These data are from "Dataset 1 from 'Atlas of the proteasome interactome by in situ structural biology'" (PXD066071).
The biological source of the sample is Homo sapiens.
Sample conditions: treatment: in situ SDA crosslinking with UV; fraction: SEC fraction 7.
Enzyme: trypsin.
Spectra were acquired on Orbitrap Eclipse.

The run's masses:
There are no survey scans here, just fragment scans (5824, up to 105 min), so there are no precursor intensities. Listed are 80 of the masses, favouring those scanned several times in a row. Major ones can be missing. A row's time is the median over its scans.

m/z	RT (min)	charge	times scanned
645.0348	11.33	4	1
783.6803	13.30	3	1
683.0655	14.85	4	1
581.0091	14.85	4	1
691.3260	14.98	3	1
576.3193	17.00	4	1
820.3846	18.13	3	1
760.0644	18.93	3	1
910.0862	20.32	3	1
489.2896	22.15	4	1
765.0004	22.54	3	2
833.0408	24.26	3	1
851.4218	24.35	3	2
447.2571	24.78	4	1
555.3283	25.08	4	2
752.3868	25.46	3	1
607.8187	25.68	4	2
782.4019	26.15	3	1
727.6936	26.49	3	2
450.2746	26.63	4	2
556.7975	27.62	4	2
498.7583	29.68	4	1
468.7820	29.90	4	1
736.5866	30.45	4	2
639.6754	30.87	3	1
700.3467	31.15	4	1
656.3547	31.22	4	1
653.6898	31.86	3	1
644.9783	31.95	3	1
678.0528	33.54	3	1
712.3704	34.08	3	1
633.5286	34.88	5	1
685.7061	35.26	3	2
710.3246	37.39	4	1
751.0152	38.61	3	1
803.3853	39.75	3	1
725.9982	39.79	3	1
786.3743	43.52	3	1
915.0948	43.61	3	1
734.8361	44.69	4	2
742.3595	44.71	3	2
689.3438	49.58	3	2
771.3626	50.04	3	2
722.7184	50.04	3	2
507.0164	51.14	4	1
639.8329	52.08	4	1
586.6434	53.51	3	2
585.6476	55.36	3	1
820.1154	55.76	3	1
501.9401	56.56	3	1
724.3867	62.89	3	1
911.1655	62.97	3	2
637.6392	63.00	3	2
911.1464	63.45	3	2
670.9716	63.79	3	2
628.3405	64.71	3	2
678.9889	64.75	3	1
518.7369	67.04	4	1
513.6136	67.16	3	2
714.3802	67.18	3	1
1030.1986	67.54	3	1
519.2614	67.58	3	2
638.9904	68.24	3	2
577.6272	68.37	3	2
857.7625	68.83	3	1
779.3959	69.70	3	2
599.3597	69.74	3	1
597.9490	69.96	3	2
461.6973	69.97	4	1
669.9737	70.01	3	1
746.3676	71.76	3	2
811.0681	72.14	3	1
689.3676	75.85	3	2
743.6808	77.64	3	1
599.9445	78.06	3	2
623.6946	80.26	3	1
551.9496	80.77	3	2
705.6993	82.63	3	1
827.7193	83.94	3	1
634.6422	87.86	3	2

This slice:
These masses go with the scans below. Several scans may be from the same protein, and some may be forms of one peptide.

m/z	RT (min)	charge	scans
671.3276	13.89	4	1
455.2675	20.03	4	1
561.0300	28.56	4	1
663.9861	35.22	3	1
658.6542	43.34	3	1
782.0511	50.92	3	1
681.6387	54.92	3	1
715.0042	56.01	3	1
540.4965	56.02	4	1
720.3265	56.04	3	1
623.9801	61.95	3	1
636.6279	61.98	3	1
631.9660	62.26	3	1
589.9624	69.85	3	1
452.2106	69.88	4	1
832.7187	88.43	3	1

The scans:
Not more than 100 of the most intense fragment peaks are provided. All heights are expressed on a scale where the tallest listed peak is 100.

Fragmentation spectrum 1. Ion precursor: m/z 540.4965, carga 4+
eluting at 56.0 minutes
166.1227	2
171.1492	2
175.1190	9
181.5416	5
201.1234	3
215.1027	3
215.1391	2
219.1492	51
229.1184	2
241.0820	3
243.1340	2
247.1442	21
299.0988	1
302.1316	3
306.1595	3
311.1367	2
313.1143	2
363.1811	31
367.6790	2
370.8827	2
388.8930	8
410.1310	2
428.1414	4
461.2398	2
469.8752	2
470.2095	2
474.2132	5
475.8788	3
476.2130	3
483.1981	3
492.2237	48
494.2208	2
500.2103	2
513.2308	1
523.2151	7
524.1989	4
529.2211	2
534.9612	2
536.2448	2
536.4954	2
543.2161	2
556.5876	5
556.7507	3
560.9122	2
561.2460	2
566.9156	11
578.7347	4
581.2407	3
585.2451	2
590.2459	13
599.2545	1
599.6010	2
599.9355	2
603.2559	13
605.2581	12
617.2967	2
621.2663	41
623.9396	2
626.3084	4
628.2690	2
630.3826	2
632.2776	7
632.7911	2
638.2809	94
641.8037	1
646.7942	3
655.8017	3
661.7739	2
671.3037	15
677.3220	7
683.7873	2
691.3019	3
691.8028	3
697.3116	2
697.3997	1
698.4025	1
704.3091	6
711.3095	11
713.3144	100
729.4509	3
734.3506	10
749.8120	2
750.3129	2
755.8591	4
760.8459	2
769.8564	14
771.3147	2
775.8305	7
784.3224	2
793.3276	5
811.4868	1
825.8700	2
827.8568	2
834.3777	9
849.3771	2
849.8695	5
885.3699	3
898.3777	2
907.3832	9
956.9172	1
Peptide: unassigned

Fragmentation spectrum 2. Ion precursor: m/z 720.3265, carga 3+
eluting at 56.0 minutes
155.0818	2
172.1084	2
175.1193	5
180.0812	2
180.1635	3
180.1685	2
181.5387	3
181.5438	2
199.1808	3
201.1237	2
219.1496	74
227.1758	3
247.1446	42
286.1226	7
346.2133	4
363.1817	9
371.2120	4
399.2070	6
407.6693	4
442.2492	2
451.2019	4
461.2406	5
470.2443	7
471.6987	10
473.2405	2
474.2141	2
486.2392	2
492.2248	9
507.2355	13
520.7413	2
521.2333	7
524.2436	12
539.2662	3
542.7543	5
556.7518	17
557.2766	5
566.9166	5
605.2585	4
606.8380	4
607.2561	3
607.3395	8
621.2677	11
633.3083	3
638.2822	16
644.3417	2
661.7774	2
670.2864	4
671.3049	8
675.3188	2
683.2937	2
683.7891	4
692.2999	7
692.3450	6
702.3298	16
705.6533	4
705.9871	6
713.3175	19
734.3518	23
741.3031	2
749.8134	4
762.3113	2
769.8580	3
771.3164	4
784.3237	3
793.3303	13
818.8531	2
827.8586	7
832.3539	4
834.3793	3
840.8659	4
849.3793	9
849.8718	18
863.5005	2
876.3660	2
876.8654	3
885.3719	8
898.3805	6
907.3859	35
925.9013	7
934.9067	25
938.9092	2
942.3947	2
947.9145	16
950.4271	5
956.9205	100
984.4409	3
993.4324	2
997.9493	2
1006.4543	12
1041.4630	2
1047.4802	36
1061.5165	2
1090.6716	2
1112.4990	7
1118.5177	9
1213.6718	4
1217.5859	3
Peptide: FVVDLSDQVAPTDIEEGMR + a calcium ion in place of two protons (+37.947 Da) (site open) [high, 90%]
Labelled peaks:
y17(2+)	956.9205
a2	219.1496
b2	247.1446
y9	1047.4802
y16(2+)	907.3859
y6	734.3518
y15(2+)	849.8718
y17-18(2+)	947.9145
y17(3+)	638.2822
y14(2+)	793.3303
y9(2+)	524.2436
y18(2+)	1006.4543
y5	621.2677
y4	492.2248
y7	849.3793
y3	363.1817
y10	1118.5177
y18(3+)	671.3049
b10	1112.4990
y16-18(2+)	898.3805
y1	175.1193
y8	950.4271
b4	461.2406
y7-17	832.3539
y13(2+)	749.8134
y16(3+)	605.2585
y15-18(2+)	840.8659
b3	346.2133
y14-18(2+)	784.3237
y11	1217.5859
b9	1041.4630
int. LS	201.1237
b8	942.3947
y4-18	474.2141
y13-17(2+)	741.3031
y18-17(2+)	997.9493

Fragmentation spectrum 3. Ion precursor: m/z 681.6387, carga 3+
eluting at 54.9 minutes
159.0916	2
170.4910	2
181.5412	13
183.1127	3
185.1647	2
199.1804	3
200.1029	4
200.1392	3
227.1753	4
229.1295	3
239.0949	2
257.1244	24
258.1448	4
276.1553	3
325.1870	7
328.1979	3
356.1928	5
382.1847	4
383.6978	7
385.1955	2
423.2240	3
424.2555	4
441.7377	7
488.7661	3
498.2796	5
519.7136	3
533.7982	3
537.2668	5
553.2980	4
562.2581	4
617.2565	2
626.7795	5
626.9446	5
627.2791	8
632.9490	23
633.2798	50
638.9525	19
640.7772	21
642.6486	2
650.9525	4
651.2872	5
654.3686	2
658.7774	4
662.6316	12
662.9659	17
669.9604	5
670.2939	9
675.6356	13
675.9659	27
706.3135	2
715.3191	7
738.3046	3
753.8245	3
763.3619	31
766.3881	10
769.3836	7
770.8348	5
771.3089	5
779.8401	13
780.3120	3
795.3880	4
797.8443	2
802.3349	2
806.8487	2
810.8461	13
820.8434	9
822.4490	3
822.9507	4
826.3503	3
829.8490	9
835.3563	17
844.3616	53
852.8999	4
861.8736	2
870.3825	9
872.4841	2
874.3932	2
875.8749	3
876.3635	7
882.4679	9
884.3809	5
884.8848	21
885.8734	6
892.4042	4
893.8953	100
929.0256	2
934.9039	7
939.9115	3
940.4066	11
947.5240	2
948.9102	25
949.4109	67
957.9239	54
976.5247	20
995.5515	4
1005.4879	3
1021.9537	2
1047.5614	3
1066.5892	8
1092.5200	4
Peptide: no reliable match

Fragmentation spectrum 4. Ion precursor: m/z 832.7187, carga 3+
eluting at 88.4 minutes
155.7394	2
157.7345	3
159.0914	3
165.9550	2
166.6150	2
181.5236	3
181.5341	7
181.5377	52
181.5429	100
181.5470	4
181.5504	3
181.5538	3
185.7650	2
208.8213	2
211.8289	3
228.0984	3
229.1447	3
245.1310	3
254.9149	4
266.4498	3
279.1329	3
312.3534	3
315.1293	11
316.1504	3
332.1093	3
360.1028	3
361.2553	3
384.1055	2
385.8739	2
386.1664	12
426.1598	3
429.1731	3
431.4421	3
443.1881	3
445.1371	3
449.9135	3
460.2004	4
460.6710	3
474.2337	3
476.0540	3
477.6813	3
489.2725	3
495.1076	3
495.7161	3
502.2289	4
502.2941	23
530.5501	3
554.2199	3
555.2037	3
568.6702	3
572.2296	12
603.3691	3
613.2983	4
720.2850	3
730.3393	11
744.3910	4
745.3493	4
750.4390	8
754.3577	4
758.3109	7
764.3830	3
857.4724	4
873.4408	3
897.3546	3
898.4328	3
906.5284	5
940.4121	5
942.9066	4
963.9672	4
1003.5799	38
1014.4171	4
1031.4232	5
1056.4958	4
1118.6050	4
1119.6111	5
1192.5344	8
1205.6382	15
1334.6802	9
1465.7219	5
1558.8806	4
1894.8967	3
Peptide: (+42.01)-TGNAGEWC(+57.02)LMESDPGVFTELIK [very high, 99%]
Labelled peaks:
y9	1003.5799
y9(2+)	502.2941
y11	1205.6382
b4	386.1664
b6	572.2296
b3	315.1293
y12	1334.6802
y6	750.4390
b7	758.3109
y8	906.5284
y13	1465.7219
y10 M+1	1119.6111
b9	1031.4232
int. WC(+57.02)L	460.2004
y10	1118.6050
y5	603.3691
b5	443.1881
b6-18	554.2199
int. ESD	332.1093
Imm-W	159.0914
b6-17	555.2037
b5-17	426.1598

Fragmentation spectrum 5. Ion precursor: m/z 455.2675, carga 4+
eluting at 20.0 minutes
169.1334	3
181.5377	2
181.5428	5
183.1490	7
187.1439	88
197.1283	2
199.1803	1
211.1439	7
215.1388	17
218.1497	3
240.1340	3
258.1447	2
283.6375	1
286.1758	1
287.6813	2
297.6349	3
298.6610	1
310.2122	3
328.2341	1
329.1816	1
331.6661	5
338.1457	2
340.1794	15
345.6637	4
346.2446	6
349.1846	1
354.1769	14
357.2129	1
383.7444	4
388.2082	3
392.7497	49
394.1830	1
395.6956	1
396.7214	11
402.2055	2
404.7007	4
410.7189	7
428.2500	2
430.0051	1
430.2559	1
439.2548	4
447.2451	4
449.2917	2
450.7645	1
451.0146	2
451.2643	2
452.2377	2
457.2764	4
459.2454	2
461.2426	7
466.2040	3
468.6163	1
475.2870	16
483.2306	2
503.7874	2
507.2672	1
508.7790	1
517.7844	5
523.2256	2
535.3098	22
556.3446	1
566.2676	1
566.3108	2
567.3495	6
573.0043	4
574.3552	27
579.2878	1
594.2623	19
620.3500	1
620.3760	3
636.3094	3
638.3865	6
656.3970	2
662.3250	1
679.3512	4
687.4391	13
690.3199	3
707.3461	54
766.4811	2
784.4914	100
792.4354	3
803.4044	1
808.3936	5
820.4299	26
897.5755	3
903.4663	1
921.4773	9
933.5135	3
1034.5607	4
Peptide: TLAEHQQLIPLVEKAK [very high, 99%]
Labelled peaks:
y7	784.4914
a2	187.1439
y7(2+)	392.7497
y5	574.3552
y14(3+)	535.3098
b2	215.1388
y4	475.2870
y6	687.4391
b8	921.4773
int. IP-28	183.1490
int. IP	211.1439
b8(2+)	461.2426
int. PLVEKA	638.3865
y3	346.2446
int. PLVEK	567.3495
b7	808.3936
b6-18(2+)	331.6661
b9(2+)	517.7844
b7(2+)	404.7007
int. PLVE	439.2548
y15(3+)	573.0043
y7-18(2+)	383.7444
b9	1034.5607
y4-18	457.2764
int. AEHQ	466.2040
int. EK-18	240.1340
y2	218.1497
b14-17(2+)	792.4354
int. PLV	310.2122
y8	897.5755
b10(2+)	566.3108
int. VEKA	428.2500
y7-18	766.4811
prec-17(4+)	451.0146
int. AEH	338.1457
y8(2+)	449.2917
b8-18(2+)	452.2377
prec-17(4+) M+1	451.2643
int. EK	258.1447
b2-18	197.1283
y5(2+)	287.6813
int. EHQQ	523.2256
b7-18(2+)	395.6956
y5-18	556.3446
int. EKA	329.1816
y15(4+) M+1	430.2559
y15(4+)	430.0051
int. HQQL	507.2672
prec-18(4+)	450.7645
y3-18	328.2341
y12(3+)	468.6163
int. VEK	357.2129
int. HQQ	394.1830
b8-18	903.4663
b9-18(2+)	508.7790
b3	286.1758
b6-18	662.3250

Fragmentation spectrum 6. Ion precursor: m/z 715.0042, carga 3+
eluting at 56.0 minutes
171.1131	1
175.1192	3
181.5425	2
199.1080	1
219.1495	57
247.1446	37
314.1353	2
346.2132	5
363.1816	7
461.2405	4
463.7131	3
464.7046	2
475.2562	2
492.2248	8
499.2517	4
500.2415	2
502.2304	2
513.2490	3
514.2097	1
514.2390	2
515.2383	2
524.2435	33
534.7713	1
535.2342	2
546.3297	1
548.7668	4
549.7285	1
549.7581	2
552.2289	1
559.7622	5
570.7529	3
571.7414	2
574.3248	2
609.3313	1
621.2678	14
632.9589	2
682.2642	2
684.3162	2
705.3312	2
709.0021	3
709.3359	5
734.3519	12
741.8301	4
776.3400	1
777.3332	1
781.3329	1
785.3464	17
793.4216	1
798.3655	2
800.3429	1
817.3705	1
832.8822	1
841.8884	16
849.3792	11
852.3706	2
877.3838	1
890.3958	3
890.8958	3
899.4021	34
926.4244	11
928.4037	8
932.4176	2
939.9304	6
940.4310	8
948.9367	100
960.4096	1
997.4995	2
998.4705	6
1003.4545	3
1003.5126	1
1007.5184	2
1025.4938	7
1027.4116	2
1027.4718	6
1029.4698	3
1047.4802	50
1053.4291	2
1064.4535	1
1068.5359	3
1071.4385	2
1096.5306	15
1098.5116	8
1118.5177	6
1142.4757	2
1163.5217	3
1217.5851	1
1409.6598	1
Against scan 2, this peptide measures about 15.97 Da lighter. Recurring here: that scan's y4, y5, y6, y7, y9, y9(2+), y10 and y11. Shifted by that mass, divided by the ion's charge: that scan's b8 to 926.4244, b9 to 1025.4938, b10 to 1096.5306, y13(2+) to 741.8301, y14(2+) to 785.3464.
Peptide: FVVDLSDQVAPTDIEEGMR with a sodium ion in place of a proton (+21.982 Da) (unlocalised) [high, 90%]
Labelled peaks:
y17(2+)	948.9367
a2	219.1495
y9	1047.4802
b2	247.1446
y16(2+)	899.4021
y9(2+)	524.2435
y14(2+)	785.3464
y15(2+)	841.8884
b10	1096.5306
y5	621.2678
y6	734.3519
b8	926.4244
y7	849.3792
y17-17(2+)	940.4310
y4	492.2248
b9	1025.4938
y3	363.1816
y10	1118.5177
y18(2+)	998.4705
y17-18(2+)	939.9304
y10(2+)	559.7622
prec-17(3+)	709.3359
b3	346.2132
b4	461.2405
y13(2+)	741.8301
y16-17(2+)	890.8958
prec-18(3+)	709.0021
y9-18	1029.4698
y1	175.1192
y16-18(2+)	890.3958
a10	1068.5359
int. PTD	314.1353
b5	574.3248
y17(3+)	632.9589
y9-18(2+)	515.2383
y8-18	932.4176
b7	798.3655
a9	997.4995
y15-18(2+)	832.8822
int. VA	171.1131
a5	546.3297
int. PT	199.1080
y11	1217.5851
y14-18(2+)	776.3400
b13	1409.6598

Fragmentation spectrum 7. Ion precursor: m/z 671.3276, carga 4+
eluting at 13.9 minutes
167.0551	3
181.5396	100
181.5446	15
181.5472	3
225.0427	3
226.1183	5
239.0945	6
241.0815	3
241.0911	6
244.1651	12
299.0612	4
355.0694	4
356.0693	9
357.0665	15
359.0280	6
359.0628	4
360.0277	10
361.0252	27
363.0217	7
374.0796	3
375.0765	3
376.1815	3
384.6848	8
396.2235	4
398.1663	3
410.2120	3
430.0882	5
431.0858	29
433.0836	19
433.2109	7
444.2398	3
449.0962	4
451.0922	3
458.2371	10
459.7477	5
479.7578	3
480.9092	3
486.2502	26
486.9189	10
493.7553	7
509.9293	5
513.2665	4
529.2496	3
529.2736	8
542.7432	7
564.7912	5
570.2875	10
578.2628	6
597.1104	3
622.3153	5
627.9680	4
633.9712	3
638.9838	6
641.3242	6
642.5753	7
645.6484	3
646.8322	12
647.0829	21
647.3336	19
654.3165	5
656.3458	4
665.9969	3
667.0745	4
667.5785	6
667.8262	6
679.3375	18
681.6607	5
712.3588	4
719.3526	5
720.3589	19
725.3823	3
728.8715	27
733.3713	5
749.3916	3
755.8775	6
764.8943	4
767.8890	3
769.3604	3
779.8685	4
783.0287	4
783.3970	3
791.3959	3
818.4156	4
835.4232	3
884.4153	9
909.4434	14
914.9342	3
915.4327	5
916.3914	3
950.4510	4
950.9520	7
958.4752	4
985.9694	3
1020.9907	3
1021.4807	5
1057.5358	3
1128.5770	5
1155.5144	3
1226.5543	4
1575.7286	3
Peptide: QRQEEPPPGPQ(+0.98)RPDQSAAAAGPGDPK [low, 55%]; or QRQEEPPPGPQRPDQ(+0.98)SAAAAGPGDPK [very low, 30%]
Labelled peaks for the first candidate:
y19(2+)	909.4434
y2	244.1651
y6	570.2875
b6(2+)	384.6848
b7(2+)	433.2109
b17(2+) M+1	950.9520
y7	641.3242
y20(3+)	638.9838
b16(2+) M+1	915.4327
b19(2+)	1021.4807
y15(2+)	719.3526
y5	513.2665
prec-17(4+)	667.0745
y8	712.3588
b17(2+)	950.4510
b18(2+)	985.9694
b16(2+)	914.9342
y9	783.3970
b17(3+)	633.9712

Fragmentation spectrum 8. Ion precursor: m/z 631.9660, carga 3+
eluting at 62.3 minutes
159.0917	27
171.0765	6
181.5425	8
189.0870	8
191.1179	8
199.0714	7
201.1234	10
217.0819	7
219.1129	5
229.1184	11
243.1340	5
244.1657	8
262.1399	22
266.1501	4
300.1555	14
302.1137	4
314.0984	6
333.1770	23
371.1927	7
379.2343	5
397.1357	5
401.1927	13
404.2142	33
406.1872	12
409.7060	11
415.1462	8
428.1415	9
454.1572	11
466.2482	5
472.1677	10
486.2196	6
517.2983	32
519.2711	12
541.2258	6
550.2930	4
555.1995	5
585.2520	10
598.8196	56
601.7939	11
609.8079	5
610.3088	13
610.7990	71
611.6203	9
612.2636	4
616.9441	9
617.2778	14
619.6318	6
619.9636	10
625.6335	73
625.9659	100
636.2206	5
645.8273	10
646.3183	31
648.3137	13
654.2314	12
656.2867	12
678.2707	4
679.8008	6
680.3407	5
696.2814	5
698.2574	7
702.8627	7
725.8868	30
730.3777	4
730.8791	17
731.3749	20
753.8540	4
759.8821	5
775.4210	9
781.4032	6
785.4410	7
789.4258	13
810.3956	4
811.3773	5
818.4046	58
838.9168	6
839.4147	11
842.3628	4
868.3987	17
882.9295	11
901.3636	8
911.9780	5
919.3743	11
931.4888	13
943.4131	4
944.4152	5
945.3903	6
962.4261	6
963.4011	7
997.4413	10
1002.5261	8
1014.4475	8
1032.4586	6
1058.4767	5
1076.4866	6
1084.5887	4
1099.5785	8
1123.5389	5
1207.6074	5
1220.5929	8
Peptide: none found

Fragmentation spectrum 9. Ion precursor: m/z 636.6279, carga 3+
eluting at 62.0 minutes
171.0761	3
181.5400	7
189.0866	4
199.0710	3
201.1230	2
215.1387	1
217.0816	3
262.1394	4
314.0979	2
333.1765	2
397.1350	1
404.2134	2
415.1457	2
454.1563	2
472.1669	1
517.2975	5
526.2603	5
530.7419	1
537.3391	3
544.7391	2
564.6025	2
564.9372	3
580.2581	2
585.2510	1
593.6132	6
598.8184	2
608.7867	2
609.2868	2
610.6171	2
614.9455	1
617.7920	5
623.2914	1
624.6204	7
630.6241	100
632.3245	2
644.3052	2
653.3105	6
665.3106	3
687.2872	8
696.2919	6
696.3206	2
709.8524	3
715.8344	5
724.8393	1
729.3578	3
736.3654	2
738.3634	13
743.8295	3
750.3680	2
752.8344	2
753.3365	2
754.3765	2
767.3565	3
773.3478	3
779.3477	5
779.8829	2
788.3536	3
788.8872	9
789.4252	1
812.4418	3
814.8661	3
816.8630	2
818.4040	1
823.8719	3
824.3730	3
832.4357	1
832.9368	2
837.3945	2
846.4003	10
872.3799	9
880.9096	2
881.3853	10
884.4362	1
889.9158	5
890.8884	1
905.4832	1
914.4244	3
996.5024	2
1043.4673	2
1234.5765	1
Peptide: unknown

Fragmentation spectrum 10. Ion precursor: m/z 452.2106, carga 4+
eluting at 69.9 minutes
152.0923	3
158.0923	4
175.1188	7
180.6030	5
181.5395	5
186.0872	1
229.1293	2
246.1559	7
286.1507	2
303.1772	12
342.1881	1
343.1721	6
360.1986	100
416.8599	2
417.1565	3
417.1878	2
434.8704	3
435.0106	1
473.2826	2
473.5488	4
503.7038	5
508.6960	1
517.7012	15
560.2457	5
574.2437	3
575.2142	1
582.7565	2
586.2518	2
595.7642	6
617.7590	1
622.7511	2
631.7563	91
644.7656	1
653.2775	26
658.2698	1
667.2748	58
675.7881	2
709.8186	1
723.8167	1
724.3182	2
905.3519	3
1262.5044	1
Peptide: AC(+57.02)LIFFDEIDAIGGAR with a calcium ion in place of two protons (+37.947 Da) (unlocalised) [low, 40%]
Labelled peaks:
y4	360.1986
y3	303.1772
y1	175.1188
y2	246.1559
y4-17	343.1721
y4(2+)	180.6030
y1-17	158.0923
b7	905.3519
y3(2+)	152.0923
y2-17	229.1293
y5	473.2826
y3-17	286.1507
b10	1262.5044
int. GGA	186.0872
y4-18	342.1881

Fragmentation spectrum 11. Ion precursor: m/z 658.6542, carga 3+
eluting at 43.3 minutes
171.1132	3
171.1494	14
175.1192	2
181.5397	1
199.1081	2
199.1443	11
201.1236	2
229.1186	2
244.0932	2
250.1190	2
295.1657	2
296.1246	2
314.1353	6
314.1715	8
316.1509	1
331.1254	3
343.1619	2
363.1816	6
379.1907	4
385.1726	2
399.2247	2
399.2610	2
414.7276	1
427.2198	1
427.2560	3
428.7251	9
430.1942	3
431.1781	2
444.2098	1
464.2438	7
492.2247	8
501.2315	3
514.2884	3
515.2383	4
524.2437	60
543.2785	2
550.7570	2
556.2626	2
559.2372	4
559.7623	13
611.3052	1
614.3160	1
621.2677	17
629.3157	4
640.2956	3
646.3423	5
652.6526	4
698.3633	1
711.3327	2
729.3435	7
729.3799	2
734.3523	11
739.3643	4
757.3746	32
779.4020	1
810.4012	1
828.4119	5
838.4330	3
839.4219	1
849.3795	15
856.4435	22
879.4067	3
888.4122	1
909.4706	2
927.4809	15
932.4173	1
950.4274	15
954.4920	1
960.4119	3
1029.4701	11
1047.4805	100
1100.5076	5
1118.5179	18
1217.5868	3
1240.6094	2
Relative to scan 6, this peptide measures about 169.05 Da lighter. The peaks in common include that scan's y5, y6, y7, y9, y9(2+), y10, y10(2+) and y11. Moved by the same mass: that scan's b7 to 629.3157 (b6 here), b8 to 757.3746 (b7 here), b9 to 856.4435 (b8 here), b10 to 927.4809 (b9 here), b13 to 1240.6094 (b12 here).
Peptide: VVDLSDQVAPTDIEEGMR [very high, 99%]
Labelled peaks:
y9	1047.4805
y9(2+)	524.2437
b7	757.3746
b8	856.4435
y10	1118.5179
y5	621.2677
b9	927.4809
y7	849.3795
y8	950.4274
a2	171.1494
y10(2+)	559.7623
y9-18	1029.4701
y6	734.3523
b2	199.1443
b3	314.1715
y4	492.2247
y3	363.1816
int. PTD	314.1353
y10-18	1100.5076
y9-18(2+)	515.2383
b7-18	739.3643
prec-18(3+)	652.6526
b6	629.3157
b4	427.2560
int. SDQ	331.1254
int. SDQV	430.1942
y11	1217.5868
int. VA	171.1132
b8-18	838.4330
y16-18(2+)	879.4067
b5	514.2884
int. PT	199.1081
a4	399.2610
b9-18	909.4706
int. LS	201.1236
int. DQ	244.0932
y10-18(2+)	550.7570
y1	175.1192
int. DQV	343.1619
int. PTD-18	296.1246
b12	1240.6094
int. APTD	385.1726
int. DL	229.1186
int. PTDIE	556.2626
int. DLSD	431.1781
a7	729.3799
int. DLS	316.1509
int. PTDI	427.2198
y16(2+)	888.4122
int. LSDQ	444.2098
b6-18	611.3052
b8-17	839.4219
y8-18	932.4173

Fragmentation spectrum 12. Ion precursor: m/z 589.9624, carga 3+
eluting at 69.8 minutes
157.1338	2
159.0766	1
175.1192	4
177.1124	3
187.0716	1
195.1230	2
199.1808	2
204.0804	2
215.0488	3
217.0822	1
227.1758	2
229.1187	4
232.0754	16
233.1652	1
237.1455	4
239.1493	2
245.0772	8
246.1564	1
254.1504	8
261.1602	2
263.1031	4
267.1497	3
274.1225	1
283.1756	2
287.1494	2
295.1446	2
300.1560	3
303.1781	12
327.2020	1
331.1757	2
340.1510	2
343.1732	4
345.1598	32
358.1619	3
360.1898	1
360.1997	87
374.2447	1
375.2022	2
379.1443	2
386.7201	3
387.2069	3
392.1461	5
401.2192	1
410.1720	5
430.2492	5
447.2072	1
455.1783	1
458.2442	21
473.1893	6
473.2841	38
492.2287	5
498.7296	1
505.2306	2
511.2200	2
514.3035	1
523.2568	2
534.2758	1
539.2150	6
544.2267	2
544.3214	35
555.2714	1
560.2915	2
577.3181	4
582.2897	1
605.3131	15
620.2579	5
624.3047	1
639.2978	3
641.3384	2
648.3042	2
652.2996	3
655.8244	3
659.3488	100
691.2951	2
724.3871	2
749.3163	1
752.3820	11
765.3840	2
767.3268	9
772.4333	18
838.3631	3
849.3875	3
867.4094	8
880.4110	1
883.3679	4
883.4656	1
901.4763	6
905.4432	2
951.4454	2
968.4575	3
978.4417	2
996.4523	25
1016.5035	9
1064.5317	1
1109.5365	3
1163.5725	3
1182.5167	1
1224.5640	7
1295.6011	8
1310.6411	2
Peptide: AC(+57.02)LIFFDEIDAIGGAR [very high, 99%]
Labelled peaks:
y7	659.3488
y4	360.1997
y5	473.2841
y6	544.3214
b3	345.1598
b8	996.4523
b4	458.2442
y8	772.4333
b2	232.0754
b5	605.3131
y3	303.1781
b6	752.3820
y10	1016.5035
b11	1295.6011
int. DE	245.0772
b7	867.4094
b10	1224.5640
int. FFDE	539.2150
y9	901.4763
int. DEID	473.1893
int. FFD	410.1720
a4	430.2492
int. FDE	392.1461
y5(2+)	237.1455
y4-17	343.1732
a5	577.3181
int. FD	263.1031
int. ID	229.1187
y1	175.1192
int. FF-28	267.1497
y11	1163.5725
int. DEI	358.1619
int. IDA	300.1560
b9	1109.5365
int. C(+57.02)LI	387.2069
y8(2+)	386.7201
y12(2+)	655.8244
a8	968.4575
b8-18	978.4417
int. FF	295.1446
a6	724.3871
a2	204.0804
y7-18	641.3384
y12	1310.6411
int. LI	227.1758
int. DEI-18	340.1510
int. IF	261.1602
int. LI-28	199.1808
int. FDEI	505.2306
int. IFFD	523.2568
int. DA	187.0716
int. DE-28	217.0822
y11(2+)	582.2897
int. C(+57.02)L	274.1225
y9-18	883.4656
int. C(+57.02)LIF	534.2758
int. LIF	374.2447
int. IF-28	233.1652
int. DA-28	159.0766
y2	246.1564

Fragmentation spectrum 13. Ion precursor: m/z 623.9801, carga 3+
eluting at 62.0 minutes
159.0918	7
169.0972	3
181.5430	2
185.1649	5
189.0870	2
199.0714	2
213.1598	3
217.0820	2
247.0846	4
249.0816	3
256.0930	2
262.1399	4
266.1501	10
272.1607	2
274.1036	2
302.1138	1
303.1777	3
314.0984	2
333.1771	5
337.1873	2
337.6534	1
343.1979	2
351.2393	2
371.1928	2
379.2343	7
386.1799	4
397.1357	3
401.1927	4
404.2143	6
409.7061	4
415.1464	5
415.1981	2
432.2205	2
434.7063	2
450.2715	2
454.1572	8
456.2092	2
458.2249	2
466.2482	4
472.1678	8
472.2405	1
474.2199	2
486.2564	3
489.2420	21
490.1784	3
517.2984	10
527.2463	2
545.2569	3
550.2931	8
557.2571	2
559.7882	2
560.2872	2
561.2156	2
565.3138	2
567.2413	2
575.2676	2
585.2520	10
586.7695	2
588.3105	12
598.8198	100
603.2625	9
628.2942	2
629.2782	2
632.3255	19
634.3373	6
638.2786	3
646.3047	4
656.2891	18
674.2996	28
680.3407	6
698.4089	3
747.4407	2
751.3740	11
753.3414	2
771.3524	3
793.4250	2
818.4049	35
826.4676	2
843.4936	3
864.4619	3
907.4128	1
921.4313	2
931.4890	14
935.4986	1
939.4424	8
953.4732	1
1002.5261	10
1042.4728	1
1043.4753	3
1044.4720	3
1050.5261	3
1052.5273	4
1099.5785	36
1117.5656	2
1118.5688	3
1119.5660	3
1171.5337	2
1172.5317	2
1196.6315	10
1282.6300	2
Peptide: ESDTGLAPPALWDLAADK [very high, 99%]
Labelled peaks:
y11(2+)	598.8198
y10	1099.5785
y7	818.4049
b7	674.2996
y6	632.3255
b7-18	656.2891
y8	931.4890
y9	1002.5261
b6-18	585.2520
int. APP	266.1501
y11	1196.6315
y5	517.2984
b6	603.2625
b10	939.4424
y10(2+)	550.2931
b5-18	472.1678
Imm-W	159.0918
int. LAPP	379.2343
y4	404.2143
int. PPALWD	680.3407
y12(2+)	634.3373
y3	333.1771
b4-18	415.1464
b11	1052.5273
y7-17(2+)	401.1927
y7(2+)	409.7061
a7	646.3047
y2	262.1399
y8(2+)	466.2482
b8	771.3524
int. AP	169.0972
b5	490.1784
int. TGL	272.1607
b2	217.0820
int. APPA	337.1873
b10-18	921.4313
b8-18	753.3414
a6	575.2676
int. TGLA	343.1979
int. LWD	415.1981
int. DLAA	371.1928
b3-18	314.0984
b2-18	199.0714
int. DTG-18	256.0930
int. PPALW	565.3138
a2	189.0870
int. DTG	274.1036
int. WD	302.1138

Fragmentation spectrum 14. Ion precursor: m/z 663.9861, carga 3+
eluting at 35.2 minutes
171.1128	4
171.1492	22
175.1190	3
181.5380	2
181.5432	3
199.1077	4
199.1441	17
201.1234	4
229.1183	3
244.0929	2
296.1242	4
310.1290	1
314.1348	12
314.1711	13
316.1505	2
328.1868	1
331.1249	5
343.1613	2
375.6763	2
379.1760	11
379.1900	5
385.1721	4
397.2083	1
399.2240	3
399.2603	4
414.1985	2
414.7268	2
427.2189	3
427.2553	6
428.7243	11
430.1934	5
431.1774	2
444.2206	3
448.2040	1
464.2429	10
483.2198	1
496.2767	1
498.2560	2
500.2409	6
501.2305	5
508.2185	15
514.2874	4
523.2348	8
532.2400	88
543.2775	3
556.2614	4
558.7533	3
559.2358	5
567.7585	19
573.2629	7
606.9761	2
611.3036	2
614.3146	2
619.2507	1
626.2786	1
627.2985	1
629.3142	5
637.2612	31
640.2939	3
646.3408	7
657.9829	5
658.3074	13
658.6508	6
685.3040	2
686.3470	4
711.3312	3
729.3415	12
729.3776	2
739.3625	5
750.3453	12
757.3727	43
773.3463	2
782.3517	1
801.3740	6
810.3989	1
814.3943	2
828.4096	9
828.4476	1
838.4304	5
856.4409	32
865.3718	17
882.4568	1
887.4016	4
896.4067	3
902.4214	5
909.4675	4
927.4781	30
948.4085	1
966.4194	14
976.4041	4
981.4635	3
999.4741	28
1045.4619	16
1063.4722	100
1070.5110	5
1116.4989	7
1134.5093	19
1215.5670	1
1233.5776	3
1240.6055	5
Relative to scan 11, the neutral mass is about 16.00 Da heavier. Recurring here: scan 11's b4, b5, b6, b7, b8, b9, b12 and y1. Shifted by that mass: that scan's y3 to 379.1760, y4 to 508.2185, y5 to 637.2612, y6 to 750.3453, y7 to 865.3718.
Peptide: VVDLSDQVAPTDIEEGM(+15.99)R [very high, 99%]
Labelled peaks:
y9	1063.4722
y9(2+)	532.2400
b7	757.3727
b8	856.4409
y5	637.2612
b9	927.4781
y9-64	999.4741
a2	171.1492
y10(2+)	567.7585
y10	1134.5093
b2	199.1441
y7	865.3718
y9-18	1045.4619
y4	508.2185
y8	966.4194
prec-17(3+)	658.3074
b3	314.1711
int. PTD	314.1348
y6	750.3453
y3	379.1760
y9-18(2+)	523.2348
y5-64	573.2629
y10-18	1116.4989
y9-64(2+)	500.2409
b4	427.2553
y7-64	801.3740
b7-18	739.3625
prec-18(3+)	657.9829
b6	629.3142
int. SDQ	331.1249
y8-64	902.4214
int. SDQV	430.1934
b12	1240.6055
y10-64	1070.5110
b8-18	838.4304
y6-64	686.3470
int. PTD-18	296.1242
b5	514.2874
int. LS	201.1234
b9-18	909.4675
y16-18(2+)	887.4016
int. VA	171.1128
int. PT	199.1077
a4	399.2603
int. APTD	385.1721
int. PTDIE	556.2614
y10-18(2+)	558.7533
y4-64	444.2206
y11	1233.5776
y16(2+)	896.4067
int. PTDI	427.2189
int. DL	229.1183
y1	175.1190
int. DQV	343.1613
int. DQ	244.0929
y6(2+)	375.6763
a7	729.3776
int. DLS	316.1505
int. DLSD	431.1774
b6-18	611.3036
y14-18(2+)	773.3463
int. DQVA	414.1985
int. PTDIEE	685.3040
b5-18	496.2767
y8-18	948.4085
a8	828.4476
y11-18	1215.5670
y14(2+)	782.3517
y5-18	619.2507
int. VDL	328.1868
y5-18(2+)	310.1290

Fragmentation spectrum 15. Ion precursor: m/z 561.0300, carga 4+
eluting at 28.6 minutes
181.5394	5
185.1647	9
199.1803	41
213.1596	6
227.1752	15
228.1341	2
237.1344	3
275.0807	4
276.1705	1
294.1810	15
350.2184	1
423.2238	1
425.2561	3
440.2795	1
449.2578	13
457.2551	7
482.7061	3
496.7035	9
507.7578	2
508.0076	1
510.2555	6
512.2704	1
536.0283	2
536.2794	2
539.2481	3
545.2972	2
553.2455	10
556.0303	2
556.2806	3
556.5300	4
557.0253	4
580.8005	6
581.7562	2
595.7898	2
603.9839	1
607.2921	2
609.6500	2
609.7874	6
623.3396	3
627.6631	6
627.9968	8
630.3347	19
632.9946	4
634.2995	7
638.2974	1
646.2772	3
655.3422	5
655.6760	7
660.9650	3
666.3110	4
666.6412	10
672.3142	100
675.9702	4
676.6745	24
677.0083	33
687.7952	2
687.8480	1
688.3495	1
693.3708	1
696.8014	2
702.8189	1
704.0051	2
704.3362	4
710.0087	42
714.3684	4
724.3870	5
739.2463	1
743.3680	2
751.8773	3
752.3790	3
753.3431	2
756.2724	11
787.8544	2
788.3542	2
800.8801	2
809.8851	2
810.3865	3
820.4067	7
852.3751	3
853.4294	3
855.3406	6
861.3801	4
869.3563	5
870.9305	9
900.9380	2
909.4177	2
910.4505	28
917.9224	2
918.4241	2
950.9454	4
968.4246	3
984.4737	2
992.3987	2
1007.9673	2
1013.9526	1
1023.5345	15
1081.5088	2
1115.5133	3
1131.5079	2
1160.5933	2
Peptide: LLNC(+57.02)THQDVHLGETLSEFK [very high, 99%]
Labelled peaks:
y17(3+)	672.3142
y18(3+)	710.0087
a2	199.1803
y8	910.4505
y11(2+)	630.3347
b2	227.1752
y9	1023.5345
y2	294.1810
y15(2+)	870.9305
y14(2+)	820.4067
y16(3+)	634.2995
y4	510.2555
b10(2+)	609.7874
y10(2+)	580.8005
y6	724.3870
int. NC(+57.02)	275.0807
y16(2+)	950.9454
prec-18(4+)	556.5300
y7	853.4294
y13(2+) M+1	752.3790
b14(2+) M+1	810.3865
int. VH	237.1344
y5	623.3396
y13(2+)	751.8773
b14(2+)	809.8851
b14-18(2+)	800.8801
y13-17(2+)	743.3680
b9	1081.5088
int. LN	228.1341
b16-18(2+)	900.9380
y10	1160.5933
y17(2+)	1007.9673
y12(2+) M+1	688.3495
y2-18	276.1705
int. VHL	350.2184
y3	423.2238
y9(2+)	512.2704
y12(2+)	687.8480

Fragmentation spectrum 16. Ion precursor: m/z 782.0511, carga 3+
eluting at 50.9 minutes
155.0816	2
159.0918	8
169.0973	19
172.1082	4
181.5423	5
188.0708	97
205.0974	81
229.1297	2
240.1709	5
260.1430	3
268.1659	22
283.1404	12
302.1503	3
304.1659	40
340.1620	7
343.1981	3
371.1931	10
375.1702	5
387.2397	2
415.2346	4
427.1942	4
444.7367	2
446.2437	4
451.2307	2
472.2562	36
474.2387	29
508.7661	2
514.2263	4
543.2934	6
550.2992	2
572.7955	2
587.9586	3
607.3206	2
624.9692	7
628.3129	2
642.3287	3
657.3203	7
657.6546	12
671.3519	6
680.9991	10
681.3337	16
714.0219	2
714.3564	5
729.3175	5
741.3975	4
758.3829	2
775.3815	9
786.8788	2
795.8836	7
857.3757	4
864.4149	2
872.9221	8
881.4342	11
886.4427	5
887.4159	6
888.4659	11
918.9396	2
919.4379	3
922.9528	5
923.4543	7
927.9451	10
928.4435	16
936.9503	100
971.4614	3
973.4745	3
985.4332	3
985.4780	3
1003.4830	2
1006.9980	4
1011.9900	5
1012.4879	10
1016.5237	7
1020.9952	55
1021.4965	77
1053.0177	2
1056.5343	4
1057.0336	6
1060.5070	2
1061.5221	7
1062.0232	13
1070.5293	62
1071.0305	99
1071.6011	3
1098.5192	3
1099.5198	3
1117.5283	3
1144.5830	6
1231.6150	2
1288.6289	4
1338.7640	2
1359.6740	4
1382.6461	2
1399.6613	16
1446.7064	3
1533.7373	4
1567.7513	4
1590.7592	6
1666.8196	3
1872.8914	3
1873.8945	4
Peptide: none found

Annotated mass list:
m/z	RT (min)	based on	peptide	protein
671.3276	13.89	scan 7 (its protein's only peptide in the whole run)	QRQEEPPPGPQ(+0.98)RPDQSAAAAGPGDPK (site uncertain)	TRIR (rests on one peptide)
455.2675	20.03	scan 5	TLAEHQQLIPLVEKAK	UCHL5
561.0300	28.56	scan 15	LLNC(+57.02)THQDVHLGETLSEFK	UCHL5
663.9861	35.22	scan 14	VVDLSDQVAPTDIEEGM(+15.99)R	PSMC2
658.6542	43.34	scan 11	VVDLSDQVAPTDIEEGMR	PSMC2
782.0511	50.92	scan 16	unknown	-
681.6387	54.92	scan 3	unknown	-
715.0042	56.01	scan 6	FVVDLSDQVAPTDIEEGMR + a sodium ion in place of a proton (+21.982 Da) (site open)	PSMC2
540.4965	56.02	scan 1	unknown	-
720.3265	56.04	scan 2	FVVDLSDQVAPTDIEEGMR plus a calcium ion in place of two protons (+37.947 Da), site not determined	PSMC2
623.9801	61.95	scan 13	ESDTGLAPPALWDLAADK	PSMC2
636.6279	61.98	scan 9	unknown	-
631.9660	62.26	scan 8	unknown	-
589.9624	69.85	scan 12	AC(+57.02)LIFFDEIDAIGGAR	PSMC2
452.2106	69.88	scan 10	AC(+57.02)LIFFDEIDAIGGAR + a calcium ion in place of two protons (+37.947 Da) (site open) (only a guess)	PSMC2, if the peptide is right
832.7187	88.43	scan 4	(+42.01)-TGNAGEWC(+57.02)LMESDPGVFTELIK	UCHL5

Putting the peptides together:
- Scans 2, 6, 11, 12, 13 and 14: 4 peptides of 26S proteasome regulatory subunit 7 (PSMC2, P35998). These scans cover residues 67-84, 121-139 and 269-284 of its 433 residues. Scan 10 may belong here too.
- Scans 4, 5 and 15: 3 peptides of Ubiquitin carboxyl-terminal hydrolase isozyme L5 (UCHL5, Q9Y5K5). These scans cover residues 2-23, 97-115 and 302-317 of its 329 residues.